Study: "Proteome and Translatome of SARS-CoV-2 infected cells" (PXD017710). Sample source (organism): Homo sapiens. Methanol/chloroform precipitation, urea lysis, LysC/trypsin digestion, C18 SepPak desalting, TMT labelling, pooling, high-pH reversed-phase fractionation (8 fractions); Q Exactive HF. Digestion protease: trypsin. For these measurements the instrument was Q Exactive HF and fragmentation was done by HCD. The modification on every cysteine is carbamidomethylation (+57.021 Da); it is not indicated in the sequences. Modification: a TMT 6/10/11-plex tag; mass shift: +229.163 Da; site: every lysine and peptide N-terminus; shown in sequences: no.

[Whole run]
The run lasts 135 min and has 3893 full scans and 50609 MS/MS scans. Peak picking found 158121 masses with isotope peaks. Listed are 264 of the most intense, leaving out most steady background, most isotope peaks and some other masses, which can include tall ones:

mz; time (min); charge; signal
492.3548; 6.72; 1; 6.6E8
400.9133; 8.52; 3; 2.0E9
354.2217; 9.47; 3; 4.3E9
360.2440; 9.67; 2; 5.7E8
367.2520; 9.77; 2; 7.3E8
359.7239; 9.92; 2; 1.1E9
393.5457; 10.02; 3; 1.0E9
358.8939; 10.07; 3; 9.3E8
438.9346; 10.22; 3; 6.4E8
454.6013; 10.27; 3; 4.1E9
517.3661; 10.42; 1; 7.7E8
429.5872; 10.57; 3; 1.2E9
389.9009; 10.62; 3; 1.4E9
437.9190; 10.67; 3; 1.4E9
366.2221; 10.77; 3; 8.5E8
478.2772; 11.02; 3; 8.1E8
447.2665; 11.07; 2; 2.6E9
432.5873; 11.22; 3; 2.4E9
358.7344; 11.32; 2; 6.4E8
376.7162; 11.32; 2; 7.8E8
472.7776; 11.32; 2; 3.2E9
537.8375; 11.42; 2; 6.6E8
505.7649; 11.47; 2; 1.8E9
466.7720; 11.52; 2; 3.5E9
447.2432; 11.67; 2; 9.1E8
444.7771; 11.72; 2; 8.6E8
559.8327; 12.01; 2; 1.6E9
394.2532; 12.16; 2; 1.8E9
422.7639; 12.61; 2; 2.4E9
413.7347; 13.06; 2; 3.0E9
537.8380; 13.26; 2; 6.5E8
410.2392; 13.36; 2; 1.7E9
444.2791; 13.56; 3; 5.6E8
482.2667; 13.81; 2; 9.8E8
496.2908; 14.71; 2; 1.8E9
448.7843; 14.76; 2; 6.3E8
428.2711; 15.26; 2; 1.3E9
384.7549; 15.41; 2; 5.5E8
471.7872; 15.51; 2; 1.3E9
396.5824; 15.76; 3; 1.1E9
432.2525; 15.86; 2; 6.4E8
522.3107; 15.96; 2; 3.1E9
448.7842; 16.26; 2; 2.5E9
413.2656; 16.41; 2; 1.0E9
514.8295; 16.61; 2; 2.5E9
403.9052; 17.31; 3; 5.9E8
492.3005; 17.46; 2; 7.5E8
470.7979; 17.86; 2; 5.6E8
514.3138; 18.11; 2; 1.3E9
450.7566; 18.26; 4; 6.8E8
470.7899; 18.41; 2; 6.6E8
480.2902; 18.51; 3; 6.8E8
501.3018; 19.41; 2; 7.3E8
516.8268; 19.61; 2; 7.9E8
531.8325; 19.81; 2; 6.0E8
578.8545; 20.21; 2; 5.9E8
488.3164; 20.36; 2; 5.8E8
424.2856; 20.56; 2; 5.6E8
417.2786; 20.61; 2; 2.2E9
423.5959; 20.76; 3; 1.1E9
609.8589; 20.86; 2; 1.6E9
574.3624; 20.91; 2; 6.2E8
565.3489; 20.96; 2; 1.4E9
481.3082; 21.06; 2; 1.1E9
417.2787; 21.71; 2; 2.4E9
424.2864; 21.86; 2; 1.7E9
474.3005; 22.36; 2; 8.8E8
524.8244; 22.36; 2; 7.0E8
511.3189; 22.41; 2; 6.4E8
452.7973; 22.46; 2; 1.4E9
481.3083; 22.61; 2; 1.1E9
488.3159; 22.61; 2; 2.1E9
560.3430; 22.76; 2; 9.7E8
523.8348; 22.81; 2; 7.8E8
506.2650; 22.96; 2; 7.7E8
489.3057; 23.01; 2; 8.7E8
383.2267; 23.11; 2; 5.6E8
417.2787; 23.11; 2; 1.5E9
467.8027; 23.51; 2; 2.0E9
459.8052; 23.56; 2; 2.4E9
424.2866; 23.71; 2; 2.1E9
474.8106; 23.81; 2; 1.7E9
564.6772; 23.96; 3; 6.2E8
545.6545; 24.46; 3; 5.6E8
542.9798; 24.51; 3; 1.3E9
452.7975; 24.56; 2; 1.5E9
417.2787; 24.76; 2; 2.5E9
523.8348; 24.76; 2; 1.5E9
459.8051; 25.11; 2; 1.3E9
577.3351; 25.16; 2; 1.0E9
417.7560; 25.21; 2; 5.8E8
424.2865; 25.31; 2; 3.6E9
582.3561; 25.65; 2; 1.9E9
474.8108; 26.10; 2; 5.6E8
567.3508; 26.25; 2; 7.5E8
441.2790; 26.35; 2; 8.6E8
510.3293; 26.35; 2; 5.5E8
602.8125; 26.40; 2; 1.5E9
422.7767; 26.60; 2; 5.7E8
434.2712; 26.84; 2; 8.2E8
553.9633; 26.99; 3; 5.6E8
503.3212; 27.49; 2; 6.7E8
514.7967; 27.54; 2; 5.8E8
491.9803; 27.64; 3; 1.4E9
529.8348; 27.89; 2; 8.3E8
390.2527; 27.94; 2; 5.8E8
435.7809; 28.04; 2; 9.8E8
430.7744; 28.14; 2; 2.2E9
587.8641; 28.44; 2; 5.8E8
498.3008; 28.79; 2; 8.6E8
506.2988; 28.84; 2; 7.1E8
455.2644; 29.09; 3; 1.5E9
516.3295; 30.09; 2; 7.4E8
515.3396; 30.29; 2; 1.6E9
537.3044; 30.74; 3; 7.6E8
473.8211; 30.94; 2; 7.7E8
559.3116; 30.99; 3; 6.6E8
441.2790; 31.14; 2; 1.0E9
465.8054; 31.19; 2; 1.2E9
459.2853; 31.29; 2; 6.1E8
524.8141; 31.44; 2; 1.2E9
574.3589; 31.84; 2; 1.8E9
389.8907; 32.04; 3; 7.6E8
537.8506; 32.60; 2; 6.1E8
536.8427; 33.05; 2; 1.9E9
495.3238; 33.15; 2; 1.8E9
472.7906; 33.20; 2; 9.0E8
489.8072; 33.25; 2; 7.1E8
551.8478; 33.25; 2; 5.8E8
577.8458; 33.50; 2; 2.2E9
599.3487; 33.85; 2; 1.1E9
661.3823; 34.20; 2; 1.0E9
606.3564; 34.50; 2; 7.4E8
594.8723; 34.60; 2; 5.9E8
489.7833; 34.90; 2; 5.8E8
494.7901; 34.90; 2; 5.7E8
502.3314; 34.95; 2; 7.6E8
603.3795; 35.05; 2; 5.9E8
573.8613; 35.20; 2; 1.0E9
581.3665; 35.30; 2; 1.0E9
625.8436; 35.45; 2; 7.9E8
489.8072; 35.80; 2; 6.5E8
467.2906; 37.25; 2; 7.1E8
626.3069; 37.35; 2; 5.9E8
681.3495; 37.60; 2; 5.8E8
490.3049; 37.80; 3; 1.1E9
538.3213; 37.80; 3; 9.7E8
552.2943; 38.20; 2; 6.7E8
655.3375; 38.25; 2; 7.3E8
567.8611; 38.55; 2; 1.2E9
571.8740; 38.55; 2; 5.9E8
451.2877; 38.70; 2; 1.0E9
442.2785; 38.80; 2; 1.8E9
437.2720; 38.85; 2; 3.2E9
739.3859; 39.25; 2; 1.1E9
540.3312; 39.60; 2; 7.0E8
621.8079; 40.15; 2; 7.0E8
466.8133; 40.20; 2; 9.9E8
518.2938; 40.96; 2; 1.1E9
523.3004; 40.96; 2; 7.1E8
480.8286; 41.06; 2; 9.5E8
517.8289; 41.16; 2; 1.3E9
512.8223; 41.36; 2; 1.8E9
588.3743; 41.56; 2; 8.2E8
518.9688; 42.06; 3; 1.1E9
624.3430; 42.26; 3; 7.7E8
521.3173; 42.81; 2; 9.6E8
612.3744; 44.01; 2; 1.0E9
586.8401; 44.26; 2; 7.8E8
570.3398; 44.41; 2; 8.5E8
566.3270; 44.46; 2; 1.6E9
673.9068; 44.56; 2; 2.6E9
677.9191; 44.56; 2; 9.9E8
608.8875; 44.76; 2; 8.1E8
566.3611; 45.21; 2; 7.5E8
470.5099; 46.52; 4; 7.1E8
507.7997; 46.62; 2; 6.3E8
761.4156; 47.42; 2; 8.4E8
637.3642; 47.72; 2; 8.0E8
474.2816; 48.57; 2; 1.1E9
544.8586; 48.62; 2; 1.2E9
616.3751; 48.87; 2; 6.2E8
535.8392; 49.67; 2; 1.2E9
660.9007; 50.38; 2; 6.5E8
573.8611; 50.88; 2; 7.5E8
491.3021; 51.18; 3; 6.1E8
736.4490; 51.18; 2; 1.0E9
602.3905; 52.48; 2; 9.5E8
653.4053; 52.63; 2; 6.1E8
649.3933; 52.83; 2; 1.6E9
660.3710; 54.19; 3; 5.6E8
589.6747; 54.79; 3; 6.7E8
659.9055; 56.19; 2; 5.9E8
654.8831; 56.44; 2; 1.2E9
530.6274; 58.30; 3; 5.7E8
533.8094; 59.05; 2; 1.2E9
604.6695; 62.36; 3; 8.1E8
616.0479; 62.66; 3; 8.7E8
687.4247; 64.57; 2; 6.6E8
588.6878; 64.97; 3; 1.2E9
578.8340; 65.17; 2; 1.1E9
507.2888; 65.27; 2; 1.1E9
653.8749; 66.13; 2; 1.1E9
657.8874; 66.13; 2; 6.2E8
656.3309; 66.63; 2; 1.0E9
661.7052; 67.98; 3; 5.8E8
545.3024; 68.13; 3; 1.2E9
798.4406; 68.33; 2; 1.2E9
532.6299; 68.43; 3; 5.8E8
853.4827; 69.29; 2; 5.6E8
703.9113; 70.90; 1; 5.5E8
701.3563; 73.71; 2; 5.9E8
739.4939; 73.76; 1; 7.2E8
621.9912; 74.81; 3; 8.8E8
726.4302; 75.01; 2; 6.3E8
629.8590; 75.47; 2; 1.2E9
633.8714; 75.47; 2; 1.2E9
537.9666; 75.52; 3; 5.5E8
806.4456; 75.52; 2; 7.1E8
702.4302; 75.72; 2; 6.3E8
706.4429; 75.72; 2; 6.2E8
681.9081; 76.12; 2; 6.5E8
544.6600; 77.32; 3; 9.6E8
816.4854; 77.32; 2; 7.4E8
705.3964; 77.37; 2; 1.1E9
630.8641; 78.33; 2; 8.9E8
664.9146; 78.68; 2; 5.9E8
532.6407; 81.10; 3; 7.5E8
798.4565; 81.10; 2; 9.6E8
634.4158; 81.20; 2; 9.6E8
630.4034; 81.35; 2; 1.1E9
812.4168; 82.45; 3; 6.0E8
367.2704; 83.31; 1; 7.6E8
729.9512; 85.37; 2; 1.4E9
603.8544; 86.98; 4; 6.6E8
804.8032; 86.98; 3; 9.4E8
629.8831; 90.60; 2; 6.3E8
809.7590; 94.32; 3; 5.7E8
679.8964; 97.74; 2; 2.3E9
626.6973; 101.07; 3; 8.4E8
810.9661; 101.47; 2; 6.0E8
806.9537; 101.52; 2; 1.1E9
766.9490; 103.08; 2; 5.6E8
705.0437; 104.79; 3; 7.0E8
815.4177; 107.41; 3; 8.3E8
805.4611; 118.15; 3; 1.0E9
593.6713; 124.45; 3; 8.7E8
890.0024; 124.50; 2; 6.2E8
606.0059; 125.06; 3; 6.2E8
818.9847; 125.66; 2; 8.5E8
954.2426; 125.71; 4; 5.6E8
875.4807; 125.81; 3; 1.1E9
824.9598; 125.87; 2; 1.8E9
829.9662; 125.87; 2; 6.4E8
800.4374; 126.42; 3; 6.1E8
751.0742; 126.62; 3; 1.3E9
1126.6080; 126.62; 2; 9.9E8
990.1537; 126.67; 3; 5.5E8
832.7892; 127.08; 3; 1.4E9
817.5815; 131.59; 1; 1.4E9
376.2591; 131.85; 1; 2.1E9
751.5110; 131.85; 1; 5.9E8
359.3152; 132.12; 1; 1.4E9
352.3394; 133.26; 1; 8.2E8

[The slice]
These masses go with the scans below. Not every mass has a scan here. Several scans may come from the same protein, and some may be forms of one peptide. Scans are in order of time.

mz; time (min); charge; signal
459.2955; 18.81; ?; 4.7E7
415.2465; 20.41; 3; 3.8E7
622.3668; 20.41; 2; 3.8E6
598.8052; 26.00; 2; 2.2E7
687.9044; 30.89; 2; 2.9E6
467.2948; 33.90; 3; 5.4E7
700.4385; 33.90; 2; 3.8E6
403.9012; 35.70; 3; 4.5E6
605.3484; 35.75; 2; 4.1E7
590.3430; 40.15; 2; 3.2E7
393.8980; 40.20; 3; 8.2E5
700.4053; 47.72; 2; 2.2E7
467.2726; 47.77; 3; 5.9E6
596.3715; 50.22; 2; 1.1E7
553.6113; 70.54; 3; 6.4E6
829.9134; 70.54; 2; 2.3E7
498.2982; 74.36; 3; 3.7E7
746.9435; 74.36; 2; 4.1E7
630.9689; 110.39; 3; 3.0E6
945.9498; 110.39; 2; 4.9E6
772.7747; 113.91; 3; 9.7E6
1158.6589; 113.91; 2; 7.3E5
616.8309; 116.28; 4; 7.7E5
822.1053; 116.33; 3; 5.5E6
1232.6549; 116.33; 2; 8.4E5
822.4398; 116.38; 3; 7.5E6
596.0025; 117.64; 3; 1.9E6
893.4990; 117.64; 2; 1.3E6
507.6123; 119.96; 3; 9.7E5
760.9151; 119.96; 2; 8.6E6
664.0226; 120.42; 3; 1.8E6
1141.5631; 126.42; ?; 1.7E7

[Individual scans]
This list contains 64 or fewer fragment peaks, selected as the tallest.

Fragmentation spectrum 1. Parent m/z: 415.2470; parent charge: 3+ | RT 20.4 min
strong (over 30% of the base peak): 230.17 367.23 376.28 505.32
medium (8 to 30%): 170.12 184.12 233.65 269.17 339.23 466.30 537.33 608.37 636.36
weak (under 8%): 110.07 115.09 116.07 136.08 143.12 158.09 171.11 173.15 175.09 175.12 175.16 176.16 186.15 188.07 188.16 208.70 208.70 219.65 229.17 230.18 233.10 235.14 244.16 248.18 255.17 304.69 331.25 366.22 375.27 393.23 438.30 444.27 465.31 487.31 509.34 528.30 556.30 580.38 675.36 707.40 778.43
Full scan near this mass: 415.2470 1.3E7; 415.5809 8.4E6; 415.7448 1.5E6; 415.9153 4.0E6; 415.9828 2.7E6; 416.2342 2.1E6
Call: HVAAMEK (confidence 0.99)
Protein: Hexokinase HKDC1 (HKDC1, Q2TB90)
Peaks accounted for: 110.07 [imm(H)] | 143.12 [int VA-CO] | 171.11 [int VA] | 184.12 [b1 2+] | 230.17 [intact tag] | 233.65 [b2 2+] | 244.16 [y2-H2O 2+] | 269.17 [b3 2+] | 304.69 [b4 2+] | 339.23 [a1] | 367.23 [b1] | 376.28 [y1] | 438.30 [a2] | 466.30 [b2] | 487.31 [y2-H2O] | 505.32 [y2] | 509.34 [a3] | 537.33 [b3] | 580.38 [a4] | 608.37 [b4] | 636.36 [y3] | 707.40 [y4] | 778.43 [y5]

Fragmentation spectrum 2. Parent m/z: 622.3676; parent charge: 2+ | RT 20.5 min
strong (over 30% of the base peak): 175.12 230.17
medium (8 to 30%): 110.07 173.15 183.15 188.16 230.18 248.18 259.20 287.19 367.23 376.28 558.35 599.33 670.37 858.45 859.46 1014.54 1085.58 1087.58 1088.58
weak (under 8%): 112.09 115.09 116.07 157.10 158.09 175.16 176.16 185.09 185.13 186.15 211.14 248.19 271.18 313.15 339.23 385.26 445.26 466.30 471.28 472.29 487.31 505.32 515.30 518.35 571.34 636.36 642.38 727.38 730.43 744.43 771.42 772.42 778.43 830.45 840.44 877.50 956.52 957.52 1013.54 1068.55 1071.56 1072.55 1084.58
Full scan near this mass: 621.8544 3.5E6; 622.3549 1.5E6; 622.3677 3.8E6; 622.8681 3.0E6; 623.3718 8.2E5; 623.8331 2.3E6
Same neutral mass as scan 1, at another charge and at about the same time. Recurring here: that scan's b1, b2, y1, y2, y3 and y5.
Call: HVAAMEK (confidence 0.90)
Protein: Hexokinase HKDC1 (HKDC1, Q2TB90)
Peaks accounted for: 110.07 [imm(H)] | 230.17 [intact tag] | 339.23 [a1] | 367.23 [b1] | 376.28 [y1] | 466.30 [b2] | 487.31 [y2-H2O] | 505.32 [y2] | 636.36 [y3] | 778.43 [y5] | 877.50 [y6]

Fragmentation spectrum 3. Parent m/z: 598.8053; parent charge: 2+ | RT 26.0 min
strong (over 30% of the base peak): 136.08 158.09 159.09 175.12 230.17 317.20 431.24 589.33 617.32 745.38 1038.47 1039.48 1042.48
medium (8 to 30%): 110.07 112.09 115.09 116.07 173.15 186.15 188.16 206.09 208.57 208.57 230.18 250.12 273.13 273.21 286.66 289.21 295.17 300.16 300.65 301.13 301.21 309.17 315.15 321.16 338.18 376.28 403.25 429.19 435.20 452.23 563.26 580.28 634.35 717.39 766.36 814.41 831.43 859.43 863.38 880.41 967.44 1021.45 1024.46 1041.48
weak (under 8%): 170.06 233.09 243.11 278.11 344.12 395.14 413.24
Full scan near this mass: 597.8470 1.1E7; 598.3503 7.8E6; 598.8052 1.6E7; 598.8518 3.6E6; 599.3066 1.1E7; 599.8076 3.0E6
Call: SNWQNYR (confidence 0.99)
Protein: Thyroid hormone receptor-associated protein 3 (THRAP3, Q9Y2W1)
Peaks accounted for: 112.09 [imm(R-NH3)] | 136.08 [imm(Y)] | 158.09 [y1-NH3] | 159.09 [imm(W)] | 175.12 [y1] | 230.17 [intact tag] | 243.11 [int QN] | 250.12 [int NY-CO] | 273.13 [int NW-CO] | 278.11 [int NY] | 289.21 [a1] | 301.13 [int NW] | 315.15 [int WQ] | 317.20 [b1] | 321.16 [y2-NH3] | 338.18 [y2] | 403.25 [a2] | 413.24 [b2-H2O] | 429.19 [int NWQ] | 431.24 [b2] | 435.20 [y3-NH3] | 452.23 [y3] | 563.26 [y4-NH3] | 580.28 [y4] | 589.33 [a3] | 617.32 [b3] | 717.39 [a4] | 745.38 [b4] | 766.36 [y5] | 831.43 [a5] | 859.43 [b5] | 863.38 [y6-NH3] | 880.41 [y6]

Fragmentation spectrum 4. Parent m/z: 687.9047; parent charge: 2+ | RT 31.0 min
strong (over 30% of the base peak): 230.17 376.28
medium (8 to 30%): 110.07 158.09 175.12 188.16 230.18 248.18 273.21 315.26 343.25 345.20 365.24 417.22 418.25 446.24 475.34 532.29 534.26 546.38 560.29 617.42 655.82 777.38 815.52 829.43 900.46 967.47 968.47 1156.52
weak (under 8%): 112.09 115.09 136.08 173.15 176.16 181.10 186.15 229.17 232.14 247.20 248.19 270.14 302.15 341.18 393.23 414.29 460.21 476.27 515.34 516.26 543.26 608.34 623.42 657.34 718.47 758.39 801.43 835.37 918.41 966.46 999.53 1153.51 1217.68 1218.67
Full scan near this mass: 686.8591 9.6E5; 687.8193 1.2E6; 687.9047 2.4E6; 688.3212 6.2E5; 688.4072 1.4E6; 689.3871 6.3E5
Call: DTNPTAAVK (confidence 0.99)
Protein: Hexokinase HKDC1 (HKDC1, Q2TB90)
Peaks accounted for: 230.17 [intact tag] | 270.14 [int PTA] | 341.18 [int PTAA] | 345.20 [b1] | 376.28 [y1] | 418.25 [a2] | 446.24 [b2] | 475.34 [y2] | 532.29 [a3] | 543.26 [b3-NH3] | 546.38 [y3] | 560.29 [b3] | 617.42 [y4] | 657.34 [b4] | 718.47 [y5] | 758.39 [b5] | 801.43 [a6] | 815.52 [y6] | 829.43 [b6] | 900.46 [b7] | 999.53 [b8]

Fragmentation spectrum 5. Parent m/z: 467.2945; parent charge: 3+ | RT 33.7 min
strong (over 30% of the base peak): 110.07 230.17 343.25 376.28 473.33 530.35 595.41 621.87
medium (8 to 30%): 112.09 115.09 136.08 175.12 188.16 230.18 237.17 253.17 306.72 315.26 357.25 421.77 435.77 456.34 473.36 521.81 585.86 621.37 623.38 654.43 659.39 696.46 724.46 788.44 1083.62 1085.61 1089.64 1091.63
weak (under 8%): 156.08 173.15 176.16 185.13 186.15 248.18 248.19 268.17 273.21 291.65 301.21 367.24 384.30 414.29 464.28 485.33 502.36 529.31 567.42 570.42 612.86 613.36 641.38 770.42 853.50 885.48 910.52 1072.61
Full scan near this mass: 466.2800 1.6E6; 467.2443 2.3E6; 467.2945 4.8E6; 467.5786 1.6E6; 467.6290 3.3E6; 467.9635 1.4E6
Call: ILREEGPK (confidence 0.99)
Protein: Electrogenic aspartate/glutamate antiporter SLC25A13, mitochondrial (SLC25A13, Q9UJS0)
Peaks accounted for: 112.09 [imm(R-NH3)] | 230.17 [intact tag] | 237.17 [y2 2+] | 306.72 [b3 2+] | 315.26 [a1] | 343.25 [b1] | 376.28 [y1] | 435.77 [b5 2+] | 456.34 [b2] | 464.28 [b6 2+] | 473.33 [y2] | 529.31 [y7 2+] | 530.35 [y3] | 595.41 [b3-NH3] | 641.38 [y4-H2O] | 659.39 [y4] | 724.46 [b4-NH3] | 770.42 [y5-H2O] | 788.44 [y5] | 853.50 [b5-NH3] | 910.52 [b6-NH3]

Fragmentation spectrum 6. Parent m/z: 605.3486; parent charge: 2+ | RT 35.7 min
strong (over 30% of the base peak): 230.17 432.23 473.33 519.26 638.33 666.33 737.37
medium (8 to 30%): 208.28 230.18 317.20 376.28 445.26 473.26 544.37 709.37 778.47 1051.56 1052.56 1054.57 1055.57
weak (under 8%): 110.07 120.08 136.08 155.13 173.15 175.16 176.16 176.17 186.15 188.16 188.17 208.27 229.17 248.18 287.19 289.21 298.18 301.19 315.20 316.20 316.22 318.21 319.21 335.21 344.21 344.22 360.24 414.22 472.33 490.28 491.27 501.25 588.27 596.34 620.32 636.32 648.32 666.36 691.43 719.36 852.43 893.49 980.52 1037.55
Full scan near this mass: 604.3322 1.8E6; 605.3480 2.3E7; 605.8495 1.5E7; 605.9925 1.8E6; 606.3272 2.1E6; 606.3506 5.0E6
Call: SDSFAPK (confidence 0.99)
Protein: Thyroid hormone receptor-associated protein 3 (THRAP3, Q9Y2W1)
Peaks accounted for: 120.08 [imm(F)] | 230.17 [intact tag] | 289.21 [a1] | 317.20 [b1] | 376.28 [y1] | 414.22 [b2-H2O] | 432.23 [b2] | 473.33 [y2] | 491.27 [a3] | 501.25 [b3-H2O] | 519.26 [b3] | 544.37 [y3] | 596.34 [precursor-H2O 2+] | 638.33 [a4] | 648.32 [b4-H2O] | 666.33 [b4] | 691.43 [y4] | 709.37 [a5] | 719.36 [b5-H2O] | 737.37 [b5] | 778.47 [y5] | 893.49 [y6]

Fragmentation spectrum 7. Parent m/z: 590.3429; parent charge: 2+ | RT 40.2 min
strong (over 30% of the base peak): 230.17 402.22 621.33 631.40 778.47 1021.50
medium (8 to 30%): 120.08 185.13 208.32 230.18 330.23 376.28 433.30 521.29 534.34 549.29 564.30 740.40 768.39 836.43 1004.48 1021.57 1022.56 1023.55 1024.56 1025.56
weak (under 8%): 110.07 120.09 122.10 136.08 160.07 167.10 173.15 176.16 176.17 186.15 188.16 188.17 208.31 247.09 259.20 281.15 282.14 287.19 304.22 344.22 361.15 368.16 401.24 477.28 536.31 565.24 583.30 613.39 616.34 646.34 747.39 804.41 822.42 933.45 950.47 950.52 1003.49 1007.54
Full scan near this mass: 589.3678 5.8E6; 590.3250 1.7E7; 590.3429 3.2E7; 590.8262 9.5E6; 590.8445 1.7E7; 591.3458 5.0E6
Call: GDFPTGK (confidence 0.99)
Protein: Thyroid hormone receptor-associated protein 3 (THRAP3, Q9Y2W1)
Peaks accounted for: 120.08 [imm(F)] | 230.17 [intact tag] | 259.20 [a1] | 287.19 [b1] | 376.28 [y1] | 402.22 [b2] | 433.30 [y2] | 521.29 [a3] | 534.34 [y3] | 549.29 [b3] | 613.39 [y4-H2O] | 631.40 [y4] | 646.34 [b4] | 747.39 [b5] | 778.47 [y5] | 804.41 [b6]

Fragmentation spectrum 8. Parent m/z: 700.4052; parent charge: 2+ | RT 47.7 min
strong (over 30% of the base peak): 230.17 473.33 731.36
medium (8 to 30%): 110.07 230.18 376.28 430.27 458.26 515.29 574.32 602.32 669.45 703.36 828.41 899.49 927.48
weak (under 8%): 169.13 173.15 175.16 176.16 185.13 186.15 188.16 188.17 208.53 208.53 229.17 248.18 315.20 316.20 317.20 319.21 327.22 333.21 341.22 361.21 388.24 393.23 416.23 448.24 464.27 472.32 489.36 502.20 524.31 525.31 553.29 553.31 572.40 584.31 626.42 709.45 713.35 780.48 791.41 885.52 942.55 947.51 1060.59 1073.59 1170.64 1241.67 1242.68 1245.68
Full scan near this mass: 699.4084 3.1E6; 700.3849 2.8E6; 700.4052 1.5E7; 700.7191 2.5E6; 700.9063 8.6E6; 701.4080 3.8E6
Call: PMGSEPVPK (confidence 0.99)
Protein: Electrogenic aspartate/glutamate antiporter SLC25A13, mitochondrial (SLC25A13, Q9UJS0)
Peaks accounted for: 230.17 [intact tag] | 327.22 [b1] | 376.28 [y1] | 430.27 [a2] | 458.26 [b2] | 473.33 [y2] | 515.29 [b3] | 572.40 [y3] | 574.32 [a4] | 584.31 [b4-H2O] | 602.32 [b4] | 669.45 [y4] | 703.36 [a5] | 713.35 [b5-H2O] | 731.36 [b5] | 780.48 [y5-H2O] | 828.41 [b6] | 885.52 [y6] | 899.49 [a7] | 927.48 [b7] | 942.55 [y7] | 1073.59 [y8]

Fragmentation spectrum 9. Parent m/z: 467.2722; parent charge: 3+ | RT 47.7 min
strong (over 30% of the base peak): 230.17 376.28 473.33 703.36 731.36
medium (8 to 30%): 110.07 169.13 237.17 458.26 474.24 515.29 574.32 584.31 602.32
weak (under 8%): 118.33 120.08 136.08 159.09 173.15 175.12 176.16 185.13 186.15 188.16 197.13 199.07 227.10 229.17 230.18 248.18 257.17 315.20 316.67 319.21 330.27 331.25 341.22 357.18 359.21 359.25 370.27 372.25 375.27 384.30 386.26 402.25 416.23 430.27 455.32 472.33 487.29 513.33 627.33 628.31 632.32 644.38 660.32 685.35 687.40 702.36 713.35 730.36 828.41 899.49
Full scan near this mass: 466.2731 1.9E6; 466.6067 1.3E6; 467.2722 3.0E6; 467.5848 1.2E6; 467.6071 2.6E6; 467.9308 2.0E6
Same neutral mass as scan 8, at another charge and at about the same time. The peaks in common include scan 8's b2, b3, b4, b5, b6, y1 and y2.
Call: PMGSEPVPK (confidence 0.99)
Protein: Electrogenic aspartate/glutamate antiporter SLC25A13, mitochondrial (SLC25A13, Q9UJS0)
Peaks accounted for: 169.13 [int PV-CO] | 197.13 [int PV] | 227.10 [int EP] | 230.17 [intact tag] | 237.17 [y2 2+] | 359.25 [y1-NH3] | 376.28 [y1] | 430.27 [a2] | 455.32 [y2-H2O] | 458.26 [b2] | 473.33 [y2] | 487.29 [a3] | 515.29 [b3] | 574.32 [a4] | 584.31 [b4-H2O] | 602.32 [b4] | 703.36 [a5] | 713.35 [b5-H2O] | 731.36 [b5] | 828.41 [b6]

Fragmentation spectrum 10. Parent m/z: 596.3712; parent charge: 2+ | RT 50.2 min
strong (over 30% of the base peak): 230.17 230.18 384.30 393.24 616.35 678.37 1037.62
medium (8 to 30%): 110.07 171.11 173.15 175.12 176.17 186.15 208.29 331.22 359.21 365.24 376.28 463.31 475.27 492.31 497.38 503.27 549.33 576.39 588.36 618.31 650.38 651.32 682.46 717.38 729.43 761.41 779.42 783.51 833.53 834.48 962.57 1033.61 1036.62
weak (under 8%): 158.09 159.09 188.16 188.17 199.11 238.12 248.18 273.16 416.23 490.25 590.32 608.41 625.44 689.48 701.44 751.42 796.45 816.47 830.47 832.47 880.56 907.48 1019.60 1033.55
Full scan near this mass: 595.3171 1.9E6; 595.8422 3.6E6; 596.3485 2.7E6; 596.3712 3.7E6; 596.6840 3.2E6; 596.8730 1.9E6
Call: EGSLLSK (confidence 0.99)
Protein: DNA fragmentation factor subunit alpha (DFFA, O00273)
Peaks accounted for: 230.17 [intact tag] | 331.22 [a1] | 359.21 [b1] | 376.28 [y1] | 416.23 [b2] | 463.31 [y2] | 475.27 [a3] | 503.27 [b3] | 576.39 [y3] | 588.36 [a4] | 616.35 [b4] | 689.48 [y4] | 701.44 [a5] | 729.43 [b5] | 816.47 [b6] | 833.53 [y6]
Probably co-isolated: EMQVLVSR (2+, m/z 595.84): 175.12 [y1] | 490.25 [b2] | 618.31 [b3] | 717.38 [b4] | 830.47 [b5] | 832.47 [y7]

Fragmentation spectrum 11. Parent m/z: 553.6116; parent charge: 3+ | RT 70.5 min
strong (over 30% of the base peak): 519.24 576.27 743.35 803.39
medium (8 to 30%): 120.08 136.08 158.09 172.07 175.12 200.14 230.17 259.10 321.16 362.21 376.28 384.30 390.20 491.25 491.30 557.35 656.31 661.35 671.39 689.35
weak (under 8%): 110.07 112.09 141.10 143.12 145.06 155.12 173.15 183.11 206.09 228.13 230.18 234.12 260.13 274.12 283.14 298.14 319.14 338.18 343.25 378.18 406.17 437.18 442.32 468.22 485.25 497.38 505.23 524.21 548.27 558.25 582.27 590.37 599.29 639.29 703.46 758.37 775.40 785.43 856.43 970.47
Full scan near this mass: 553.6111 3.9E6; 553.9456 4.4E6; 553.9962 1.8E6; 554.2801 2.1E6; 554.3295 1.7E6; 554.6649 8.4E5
Call: CEGINISGNFYR (confidence 0.99)
Protein: Large ribosomal subunit protein uL13 (RPL13A, P40429)
Peaks accounted for: 112.09 [imm(R-NH3)] | 120.08 [imm(F)] | 136.08 [imm(Y)] | 145.06 [int SG] | 158.09 [y1-NH3] | 172.07 [int GN] | 175.12 [y1] | 200.14 [int IN-CO] | 228.13 [int IN] | 230.17 [intact tag] | 259.10 [int SGN] | 319.14 [int GNF] | 321.16 [y2-NH3] | 338.18 [y2] | 362.21 [a1] | 390.20 [b1] | 406.17 [int SGNF] | 468.22 [y3-NH3] | 485.25 [y3] | 491.25 [a2] | 519.24 [b2] | 548.27 [a3] | 558.25 [b3-H2O] | 576.27 [b3] | 582.27 [y4-NH3] | 599.29 [y4] | 639.29 [y5-NH3] | 656.31 [y5] | 661.35 [a4] | 689.35 [b4] | 743.35 [y6] | 775.40 [a5] | 803.39 [b5] | 856.43 [y7] | 970.47 [y8]
Probably co-isolated: LVDNNTALVDK (3+, m/z 554.00): 376.28 [y1] | 442.32 [b2] | 491.30 [y2] | 557.35 [b3] | 590.37 [y3] | 671.39 [b4] | 703.46 [y4] | 785.43 [b5]

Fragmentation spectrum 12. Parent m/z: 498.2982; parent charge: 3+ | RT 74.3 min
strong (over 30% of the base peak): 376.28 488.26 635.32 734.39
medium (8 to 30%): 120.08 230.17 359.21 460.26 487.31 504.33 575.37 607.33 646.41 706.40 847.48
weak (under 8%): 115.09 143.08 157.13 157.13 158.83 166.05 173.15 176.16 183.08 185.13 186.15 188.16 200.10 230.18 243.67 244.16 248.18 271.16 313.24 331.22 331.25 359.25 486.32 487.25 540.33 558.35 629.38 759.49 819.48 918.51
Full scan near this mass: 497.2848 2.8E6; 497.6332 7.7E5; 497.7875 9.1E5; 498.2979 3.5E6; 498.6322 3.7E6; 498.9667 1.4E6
Call: EEFVLAAQK (confidence 0.99)
Protein: Electrogenic aspartate/glutamate antiporter SLC25A13, mitochondrial (SLC25A13, Q9UJS0)
Peaks accounted for: 115.09 [int AA-CO] | 120.08 [imm(F)] | 143.08 [int AA] | 157.13 [int LA-CO] | 185.13 [int LA] | 200.10 [int AQ] | 230.17 [intact tag] | 244.16 [y2-NH3 2+] | 331.22 [a1] | 359.21 [b1] | 359.25 [y1-NH3] | 376.28 [y1] | 460.26 [a2] | 486.32 [y2-H2O] | 487.31 [y2-NH3] | 488.26 [b2] | 504.33 [y2] | 558.35 [y3-NH3] | 575.37 [y3] | 607.33 [a3] | 629.38 [y4-NH3] | 635.32 [b3] | 646.41 [y4] | 706.40 [a4] | 734.39 [b4] | 759.49 [y5] | 819.48 [a5] | 847.48 [b5] | 918.51 [b6]

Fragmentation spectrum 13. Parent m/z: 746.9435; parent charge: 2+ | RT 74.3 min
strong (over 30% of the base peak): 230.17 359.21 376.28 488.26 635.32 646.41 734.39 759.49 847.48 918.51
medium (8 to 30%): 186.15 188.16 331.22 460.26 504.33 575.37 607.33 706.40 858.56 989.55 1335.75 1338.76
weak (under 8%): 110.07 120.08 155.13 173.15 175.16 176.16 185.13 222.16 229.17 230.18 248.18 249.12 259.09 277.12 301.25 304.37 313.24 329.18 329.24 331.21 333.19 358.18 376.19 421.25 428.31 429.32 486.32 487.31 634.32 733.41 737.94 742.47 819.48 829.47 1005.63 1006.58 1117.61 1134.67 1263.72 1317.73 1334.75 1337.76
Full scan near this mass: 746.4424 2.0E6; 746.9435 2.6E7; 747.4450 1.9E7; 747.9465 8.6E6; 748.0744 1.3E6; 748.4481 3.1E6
Same neutral mass as scan 12, in a different charge state and at about the same time. The peaks in common include scan 12's b4, b5, b6, y1, y2, y3, y4 and y5.
Call: EEFVLAAQK (confidence 0.99)
Protein: Electrogenic aspartate/glutamate antiporter SLC25A13, mitochondrial (SLC25A13, Q9UJS0)
Peaks accounted for: 120.08 [imm(F)] | 185.13 [int LA] | 230.17 [intact tag] | 249.12 [int EF-CO] | 277.12 [int EF] | 331.22 [a1] | 358.18 [int EFV-H2O] | 359.21 [b1] | 376.19 [int EFV] | 376.28 [y1] | 460.26 [a2] | 486.32 [y2-H2O] | 487.31 [y2-NH3] | 488.26 [b2] | 504.33 [y2] | 575.37 [y3] | 607.33 [a3] | 635.32 [b3] | 646.41 [y4] | 706.40 [a4] | 734.39 [b4] | 737.94 [precursor-H2O 2+] | 742.47 [y5-NH3] | 759.49 [y5] | 819.48 [a5] | 829.47 [b5-H2O] | 847.48 [b5] | 858.56 [y6] | 918.51 [b6] | 989.55 [b7] | 1005.63 [y7] | 1117.61 [b8] | 1134.67 [y8]

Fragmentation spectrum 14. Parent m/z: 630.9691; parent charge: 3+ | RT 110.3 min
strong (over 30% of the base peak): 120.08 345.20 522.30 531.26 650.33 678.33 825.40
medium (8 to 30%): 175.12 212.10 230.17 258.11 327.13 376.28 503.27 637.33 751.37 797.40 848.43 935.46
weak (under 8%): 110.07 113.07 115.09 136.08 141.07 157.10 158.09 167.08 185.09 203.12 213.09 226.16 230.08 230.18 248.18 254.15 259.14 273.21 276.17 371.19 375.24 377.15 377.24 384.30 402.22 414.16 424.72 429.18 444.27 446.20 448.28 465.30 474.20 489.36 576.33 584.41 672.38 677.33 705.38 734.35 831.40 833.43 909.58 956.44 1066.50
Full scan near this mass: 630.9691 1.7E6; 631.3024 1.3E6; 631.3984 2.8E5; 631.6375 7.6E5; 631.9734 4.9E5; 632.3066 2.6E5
Call: N[+0.9840]GEFFMSPNDFVTR (confidence 0.99)
Protein: Electrogenic aspartate/glutamate antiporter SLC25A13, mitochondrial (SLC25A13, Q9UJS0)
Peaks accounted for: 120.08 [imm(F)] | 157.10 [int SP-CO] | 158.09 [y1-NH3] | 167.08 [int SP-H2O] | 175.12 [y1] | 185.09 [int SP] | 212.10 [int PN] | 230.08 [int ND] | 230.17 [intact tag] | 259.14 [y2-NH3] | 276.17 [y2] | 327.13 [int PND] | 345.20 [b1] | 375.24 [y3] | 377.15 [int NDF] | 402.22 [b2] | 414.16 [int SPND] | 424.72 [y7 2+] | 474.20 [int PNDF] | 503.27 [a3] | 522.30 [y4] | 531.26 [b3] | 637.33 [y5] | 650.33 [a4] | 678.33 [b4] | 734.35 [y6-NH3] | 751.37 [y6] | 797.40 [a5] | 825.40 [b5] | 831.40 [y7-NH3] | 848.43 [y7] | 935.46 [y8] | 956.44 [b6] | 1066.50 [y9]

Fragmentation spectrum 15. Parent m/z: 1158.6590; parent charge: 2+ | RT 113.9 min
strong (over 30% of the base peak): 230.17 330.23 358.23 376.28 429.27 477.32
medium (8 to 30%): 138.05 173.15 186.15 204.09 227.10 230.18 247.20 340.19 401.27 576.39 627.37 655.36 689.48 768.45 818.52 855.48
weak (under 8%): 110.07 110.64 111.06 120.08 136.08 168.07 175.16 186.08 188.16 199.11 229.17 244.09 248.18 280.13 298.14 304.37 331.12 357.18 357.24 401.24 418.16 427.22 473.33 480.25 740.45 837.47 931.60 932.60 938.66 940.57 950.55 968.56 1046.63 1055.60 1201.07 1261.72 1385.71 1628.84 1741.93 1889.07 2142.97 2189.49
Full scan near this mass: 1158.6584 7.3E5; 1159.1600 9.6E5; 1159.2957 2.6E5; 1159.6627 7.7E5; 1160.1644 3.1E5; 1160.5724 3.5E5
Call: QAPELSLSSQDLELVTK (confidence 0.99)
Protein: DNA fragmentation factor subunit alpha (DFFA, O00273)
Peaks accounted for: 199.11 [int PE-CO] | 227.10 [int PE] | 230.17 [intact tag] | 244.09 [int QD] | 280.13 [int APE-H2O] | 298.14 [int APE] | 330.23 [a1] | 331.12 [int SQD] | 340.19 [int PEL] | 357.18 [int QDL] | 358.23 [b1] | 376.28 [y1] | 401.24 [int LSLS] | 401.27 [a2] | 418.16 [int SSQD] | 427.22 [int PELS] | 429.27 [b2] | 477.32 [y2] | 576.39 [y3] | 627.37 [a4] | 655.36 [b4] | 689.48 [y4] | 740.45 [a5] | 768.45 [b5] | 818.52 [y5] | 837.47 [b6-H2O] | 855.48 [b6] | 931.60 [y6] | 932.60 [y6 isotope] | 940.57 [a7] | 950.55 [b7-H2O] | 968.56 [b7] | 1046.63 [y7] | 1055.60 [b8] | 1261.72 [y9] | 1385.71 [b11]

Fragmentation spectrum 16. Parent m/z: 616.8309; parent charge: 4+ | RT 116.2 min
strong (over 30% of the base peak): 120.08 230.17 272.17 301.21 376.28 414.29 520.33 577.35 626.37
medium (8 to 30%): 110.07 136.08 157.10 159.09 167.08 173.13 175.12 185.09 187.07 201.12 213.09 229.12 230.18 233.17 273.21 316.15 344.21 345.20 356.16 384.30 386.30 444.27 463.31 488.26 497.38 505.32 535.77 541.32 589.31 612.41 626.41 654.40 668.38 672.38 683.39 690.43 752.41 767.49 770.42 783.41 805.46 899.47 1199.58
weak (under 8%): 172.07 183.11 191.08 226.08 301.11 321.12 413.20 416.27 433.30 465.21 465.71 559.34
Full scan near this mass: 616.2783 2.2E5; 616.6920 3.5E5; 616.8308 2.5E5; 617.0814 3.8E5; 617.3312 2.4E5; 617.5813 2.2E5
Call: AIPDGSENGEFLSLDLGGSK (confidence 0.99)
Protein: Hexokinase HKDC1 (HKDC1, Q2TB90)
Peaks accounted for: 120.08 [imm(F)] | 172.07 [int NG] | 173.13 [int LS-CO] | 183.11 [int LS-H2O] | 185.09 [int PD-CO] | 187.07 [int GE] | 201.12 [int LS] | 213.09 [int PD] | 229.12 [int LD] | 230.17 [intact tag] | 273.21 [a1] | 301.11 [int ENG] | 301.21 [b1] | 316.15 [int SLD] | 376.28 [y1] | 386.30 [a2] | 414.29 [b2] | 463.31 [y2] | 520.33 [y3] | 559.34 [y4-H2O] | 577.35 [y4] | 626.37 [b4] | 683.39 [b5] | 690.43 [y5] | 752.41 [b6-H2O] | 770.42 [b6] | 805.46 [y6] | 899.47 [b7] | 1199.58 [b10]

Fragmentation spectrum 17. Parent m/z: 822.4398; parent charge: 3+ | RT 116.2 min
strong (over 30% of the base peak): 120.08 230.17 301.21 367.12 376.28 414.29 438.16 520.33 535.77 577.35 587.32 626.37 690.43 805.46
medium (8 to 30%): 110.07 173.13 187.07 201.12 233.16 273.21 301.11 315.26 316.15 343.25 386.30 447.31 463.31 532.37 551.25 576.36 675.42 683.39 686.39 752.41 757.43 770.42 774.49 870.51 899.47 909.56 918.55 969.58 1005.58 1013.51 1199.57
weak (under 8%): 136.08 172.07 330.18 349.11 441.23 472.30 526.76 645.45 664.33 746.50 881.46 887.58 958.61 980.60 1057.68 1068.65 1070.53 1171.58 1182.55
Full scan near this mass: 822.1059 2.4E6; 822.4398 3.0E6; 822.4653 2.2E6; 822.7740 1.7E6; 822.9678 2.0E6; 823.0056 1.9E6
Call: AIPDGSENGEFLSLDLGGSK via the M+1 peak (confidence 0.99)
Protein: Hexokinase HKDC1 (HKDC1, Q2TB90)
Peaks accounted for: 120.08 [imm(F)] | 172.07 [int NG] | 173.13 [int LS-CO] | 187.07 [int GE] | 201.12 [int LS] | 230.17 [intact tag] | 273.21 [a1] | 301.11 [int ENG] | 301.21 [b1] | 316.15 [int SLD] | 376.28 [y1] | 386.30 [a2] | 414.29 [b2] | 463.31 [y2] | 520.33 [y3] | 577.35 [y4] | 626.37 [b4] | 683.39 [b5] | 690.43 [y5] | 752.41 [b6-H2O] | 770.42 [b6] | 805.46 [y6] | 881.46 [b7-H2O] | 899.47 [b7] | 918.55 [y7] | 1005.58 [y8] | 1013.51 [b8] | 1070.53 [b9] | 1171.58 [a10] | 1182.55 [b10-NH3] | 1199.57 [b10]

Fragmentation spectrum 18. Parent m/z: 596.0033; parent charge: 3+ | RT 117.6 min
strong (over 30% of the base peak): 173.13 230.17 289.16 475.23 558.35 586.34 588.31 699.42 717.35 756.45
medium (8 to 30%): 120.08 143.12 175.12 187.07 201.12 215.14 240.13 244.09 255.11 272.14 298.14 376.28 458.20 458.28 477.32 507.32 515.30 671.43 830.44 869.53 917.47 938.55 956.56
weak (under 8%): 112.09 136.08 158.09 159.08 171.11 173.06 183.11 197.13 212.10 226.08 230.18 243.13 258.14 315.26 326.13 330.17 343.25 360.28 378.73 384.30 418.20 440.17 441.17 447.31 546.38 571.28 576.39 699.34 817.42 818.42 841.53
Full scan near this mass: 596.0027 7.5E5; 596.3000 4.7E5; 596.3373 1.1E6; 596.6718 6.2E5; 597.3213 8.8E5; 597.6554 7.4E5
Call: LDGALGLSLEIGENR (confidence 0.99)
Protein: PIH1 domain-containing protein 1 (PIH1D1, Q9NWS0)
Peaks accounted for: 112.09 [imm(R-NH3)] | 143.12 [int LG-CO] | 158.09 [y1-NH3] | 159.08 [int GE-CO] | 171.11 [int LG] | 173.06 [int DG] | 173.13 [int LS-CO] | 175.12 [y1] | 183.11 [int LS-H2O] | 187.07 [int GE] | 201.12 [int LS] | 215.14 [int LE-CO] | 226.08 [int EN-H2O] | 230.17 [intact tag] | 240.13 [int GLS-H2O] | 243.13 [int LE] | 244.09 [int EN] | 258.14 [int GLS] | 272.14 [y2-NH3] | 289.16 [y2] | 315.26 [a1] | 330.17 [int SLE] | 343.25 [b1] | 418.20 [y3] | 458.20 [y4-NH3] | 458.28 [b2] | 475.23 [y4] | 515.30 [b3] | 558.35 [a4] | 571.28 [y5-NH3] | 586.34 [b4] | 588.31 [y5] | 671.43 [a5] | 699.34 [y6-H2O] | 699.42 [b5] | 717.35 [y6] | 756.45 [b6] | 830.44 [y7] | 841.53 [a7] | 869.53 [b7] | 917.47 [y8] | 938.55 [b8-H2O] | 956.56 [b8]

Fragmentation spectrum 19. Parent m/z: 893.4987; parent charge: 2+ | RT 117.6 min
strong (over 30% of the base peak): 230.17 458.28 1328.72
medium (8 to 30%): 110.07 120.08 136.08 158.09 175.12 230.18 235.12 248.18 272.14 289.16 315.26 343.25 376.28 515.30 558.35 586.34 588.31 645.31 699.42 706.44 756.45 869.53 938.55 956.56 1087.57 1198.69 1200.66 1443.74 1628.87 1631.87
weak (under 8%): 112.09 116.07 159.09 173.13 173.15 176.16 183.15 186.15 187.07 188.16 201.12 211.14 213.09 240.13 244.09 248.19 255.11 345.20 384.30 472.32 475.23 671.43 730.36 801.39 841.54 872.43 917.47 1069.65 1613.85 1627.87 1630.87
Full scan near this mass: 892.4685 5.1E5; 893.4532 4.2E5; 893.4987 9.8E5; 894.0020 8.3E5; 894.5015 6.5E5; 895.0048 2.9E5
The same neutral mass as scan 18, in a different charge state and at about the same time. The peaks in common include that scan's b6, b7, b8, y1, y2, y4, y5 and y8.
Call: LDGALGLSLEIGENR (confidence 0.99)
Protein: PIH1 domain-containing protein 1 (PIH1D1, Q9NWS0)
Peaks accounted for: 112.09 [imm(R-NH3)] | 158.09 [y1-NH3] | 173.13 [int LS-CO] | 175.12 [y1] | 187.07 [int GE] | 201.12 [int LS] | 230.17 [intact tag] | 244.09 [int EN] | 272.14 [y2-NH3] | 289.16 [y2] | 315.26 [a1] | 343.25 [b1] | 458.28 [b2] | 475.23 [y4] | 515.30 [b3] | 558.35 [a4] | 586.34 [b4] | 588.31 [y5] | 671.43 [a5] | 699.42 [b5] | 756.45 [b6] | 841.54 [a7] | 869.53 [b7] | 917.47 [y8] | 938.55 [b8-H2O] | 956.56 [b8] | 1069.65 [b9] | 1087.57 [y10] | 1198.69 [b10] | 1200.66 [y11] | 1328.72 [y13] | 1443.74 [y14]

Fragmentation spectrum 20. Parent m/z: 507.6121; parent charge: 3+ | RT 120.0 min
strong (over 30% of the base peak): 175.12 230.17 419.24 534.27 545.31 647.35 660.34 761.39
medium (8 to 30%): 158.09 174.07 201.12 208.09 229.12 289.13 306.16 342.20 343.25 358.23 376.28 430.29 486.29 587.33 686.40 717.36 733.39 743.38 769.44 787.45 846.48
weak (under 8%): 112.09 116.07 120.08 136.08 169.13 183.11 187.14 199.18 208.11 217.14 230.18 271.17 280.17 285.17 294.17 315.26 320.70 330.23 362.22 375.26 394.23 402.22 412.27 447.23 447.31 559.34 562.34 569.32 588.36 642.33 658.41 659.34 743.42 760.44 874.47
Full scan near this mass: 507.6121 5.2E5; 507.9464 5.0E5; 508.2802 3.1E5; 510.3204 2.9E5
Call: LSDDTLLDIMR (confidence 0.99)
Protein: Hexokinase HKDC1 (HKDC1, Q2TB90)
Peaks accounted for: 112.09 [imm(R-NH3)] | 158.09 [y1-NH3] | 175.12 [y1] | 201.12 [int LD-CO] | 229.12 [int LD] | 230.17 [intact tag] | 289.13 [y2-NH3] | 306.16 [y2] | 315.26 [a1] | 342.20 [int LLD] | 343.25 [b1] | 402.22 [y3-NH3] | 412.27 [b2-H2O] | 419.24 [y3] | 430.29 [b2] | 534.27 [y4] | 545.31 [b3] | 642.33 [b4-H2O] | 647.35 [y5] | 660.34 [b4] | 733.39 [a5] | 743.38 [b5-H2O] | 760.44 [y6] | 761.39 [b5] | 846.48 [a6] | 874.47 [b6]

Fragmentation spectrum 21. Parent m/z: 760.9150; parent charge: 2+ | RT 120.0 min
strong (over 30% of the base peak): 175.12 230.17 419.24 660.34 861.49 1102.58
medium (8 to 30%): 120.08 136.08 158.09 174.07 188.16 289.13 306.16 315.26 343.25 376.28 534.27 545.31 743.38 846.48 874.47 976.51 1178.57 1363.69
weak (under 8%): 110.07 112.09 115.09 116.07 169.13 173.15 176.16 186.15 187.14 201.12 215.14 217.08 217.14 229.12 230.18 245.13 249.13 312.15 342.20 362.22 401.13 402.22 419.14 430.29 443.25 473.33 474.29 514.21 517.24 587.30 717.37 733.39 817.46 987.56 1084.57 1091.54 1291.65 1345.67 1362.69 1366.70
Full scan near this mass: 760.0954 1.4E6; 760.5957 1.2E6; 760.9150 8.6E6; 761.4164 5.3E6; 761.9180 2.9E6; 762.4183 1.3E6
Same neutral mass as scan 20, in a different charge state and at about the same time. The peaks in common include that scan's b2, b3, b4, b6, y1, y2, y3 and y4.
Call: LSDDTLLDIMR (confidence 0.99)
Protein: Hexokinase HKDC1 (HKDC1, Q2TB90)
Peaks accounted for: 112.09 [imm(R-NH3)] | 158.09 [y1-NH3] | 175.12 [y1] | 187.14 [int TL-CO] | 201.12 [int LD-CO] | 215.14 [int TL] | 217.08 [int DT] | 217.14 [int IM-CO] | 229.12 [int LD] | 230.17 [intact tag] | 245.13 [int IM] | 289.13 [y2-NH3] | 306.16 [y2] | 315.26 [a1] | 342.20 [int LLD] | 343.25 [b1] | 402.22 [y3-NH3] | 419.14 [int SDDT] | 419.24 [y3] | 430.29 [b2] | 443.25 [int DTLL] | 517.24 [y4-NH3] | 534.27 [y4] | 545.31 [b3] | 660.34 [b4] | 743.38 [b5-H2O] | 846.48 [a6] | 861.49 [y7] | 874.47 [b6] | 976.51 [y8] | 987.56 [b7] | 1084.57 [b8-H2O] | 1091.54 [y9] | 1102.58 [b8] | 1178.57 [y10]

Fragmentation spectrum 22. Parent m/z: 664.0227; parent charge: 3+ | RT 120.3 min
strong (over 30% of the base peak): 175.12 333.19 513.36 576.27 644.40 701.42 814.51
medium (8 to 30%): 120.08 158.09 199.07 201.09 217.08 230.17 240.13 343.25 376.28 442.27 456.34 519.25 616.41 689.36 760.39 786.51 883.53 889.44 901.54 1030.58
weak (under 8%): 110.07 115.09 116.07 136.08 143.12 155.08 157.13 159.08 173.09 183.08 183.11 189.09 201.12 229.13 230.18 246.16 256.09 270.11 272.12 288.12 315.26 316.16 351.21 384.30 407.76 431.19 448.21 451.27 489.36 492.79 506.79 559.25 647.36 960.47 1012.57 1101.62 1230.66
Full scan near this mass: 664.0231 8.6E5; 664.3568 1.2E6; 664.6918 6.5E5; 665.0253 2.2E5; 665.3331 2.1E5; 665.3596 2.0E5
Call: LLGMGLSEAEAIGADSAR (confidence 0.99)
Protein: PIH1 domain-containing protein 1 (PIH1D1, Q9NWS0)
Peaks accounted for: 158.09 [y1-NH3] | 159.08 [int SA] | 173.09 [int EA-CO] | 175.12 [y1] | 183.08 [int EA-H2O] | 183.11 [int LS-H2O] | 189.09 [int SE-CO] | 199.07 [int SE-H2O] | 201.09 [int EA] | 201.12 [int LS] | 217.08 [int SE] | 229.13 [y2-NH3] | 230.17 [intact tag] | 246.16 [y2] | 270.11 [int SEA-H2O] | 272.12 [int AEA] | 288.12 [int SEA] | 315.26 [a1] | 316.16 [y3-NH3] | 333.19 [y3] | 343.25 [b1] | 431.19 [y4-NH3] | 448.21 [y4] | 456.34 [b2] | 513.36 [b3] | 519.25 [y5] | 559.25 [y6-NH3] | 576.27 [y6] | 616.41 [a4] | 644.40 [b4] | 689.36 [y7] | 701.42 [b5] | 760.39 [y8] | 786.51 [a6] | 814.51 [b6] | 883.53 [b7-H2O] | 889.44 [y9] | 901.54 [b7] | 960.47 [y10] | 1012.57 [b8-H2O] | 1030.58 [b8] | 1101.62 [b9] | 1230.66 [b10]

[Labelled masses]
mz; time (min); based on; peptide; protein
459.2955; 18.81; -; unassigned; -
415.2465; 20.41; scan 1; HVAAMEK; HKDC1
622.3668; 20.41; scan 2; HVAAMEK; HKDC1
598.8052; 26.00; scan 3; SNWQNYR; THRAP3
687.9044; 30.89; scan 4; DTNPTAAVK; HKDC1
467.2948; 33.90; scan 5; ILREEGPK; SLC25A13
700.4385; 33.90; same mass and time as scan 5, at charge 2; ILREEGPK; SLC25A13
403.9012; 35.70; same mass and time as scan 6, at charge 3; SDSFAPK; THRAP3
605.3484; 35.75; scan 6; SDSFAPK; THRAP3
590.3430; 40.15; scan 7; GDFPTGK; THRAP3
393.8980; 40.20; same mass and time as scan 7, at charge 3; GDFPTGK; THRAP3
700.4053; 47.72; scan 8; PMGSEPVPK; SLC25A13
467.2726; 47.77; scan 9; PMGSEPVPK; SLC25A13
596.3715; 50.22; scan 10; EGSLLSK; DFFA
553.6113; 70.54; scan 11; CEGINISGNFYR; RPL13A
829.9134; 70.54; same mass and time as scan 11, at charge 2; CEGINISGNFYR; RPL13A
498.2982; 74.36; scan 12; EEFVLAAQK; SLC25A13
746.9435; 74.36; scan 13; EEFVLAAQK; SLC25A13
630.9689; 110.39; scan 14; N[+0.9840]GEFFMSPNDFVTR; SLC25A13
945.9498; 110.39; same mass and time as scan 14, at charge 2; N[+0.9840]GEFFMSPNDFVTR; SLC25A13
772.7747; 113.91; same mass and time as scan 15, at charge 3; QAPELSLSSQDLELVTK; DFFA
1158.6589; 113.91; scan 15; QAPELSLSSQDLELVTK; DFFA
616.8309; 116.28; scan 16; AIPDGSENGEFLSLDLGGSK; HKDC1
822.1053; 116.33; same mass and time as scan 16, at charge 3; AIPDGSENGEFLSLDLGGSK; HKDC1
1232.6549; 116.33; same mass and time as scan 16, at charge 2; AIPDGSENGEFLSLDLGGSK; HKDC1
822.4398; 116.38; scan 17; AIPDGSENGEFLSLDLGGSK via the M+1 peak; HKDC1
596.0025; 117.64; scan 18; LDGALGLSLEIGENR; PIH1D1
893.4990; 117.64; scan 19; LDGALGLSLEIGENR; PIH1D1
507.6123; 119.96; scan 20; LSDDTLLDIMR; HKDC1
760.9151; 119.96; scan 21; LSDDTLLDIMR; HKDC1
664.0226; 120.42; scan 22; LLGMGLSEAEAIGADSAR; PIH1D1
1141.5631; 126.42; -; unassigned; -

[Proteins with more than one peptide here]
- Scans 1, 2, 4, 16, 17, 20 and 21: 4 peptides of Hexokinase HKDC1 (HKDC1, Q2TB90). These scans cover residues 31-41, 54-62, 70-89 and 338-344 of its 917 residues.
- Scans 3, 6 and 7: 3 peptides of Thyroid hormone receptor-associated protein 3 (THRAP3, Q9Y2W1). These scans cover residues 109-115, 390-396 and 552-558 of its 955 residues.
- Scans 5, 8, 9, 12, 13 and 14: 4 peptides of Electrogenic aspartate/glutamate antiporter SLC25A13, mitochondrial (SLC25A13, Q9UJS0). These scans cover residues 30-43, 252-260, 569-576 and 616-624 of its 675 residues.
- Scans 10 and 15: 2 peptides of DNA fragmentation factor subunit alpha (DFFA, O00273). These scans cover residues 202-208 and 249-265 of its 331 residues.
- Scans 18, 19 and 22: 2 peptides of PIH1 domain-containing protein 1 (PIH1D1, Q9NWS0). These scans cover residues 6-23 and 229-243 of its 290 residues.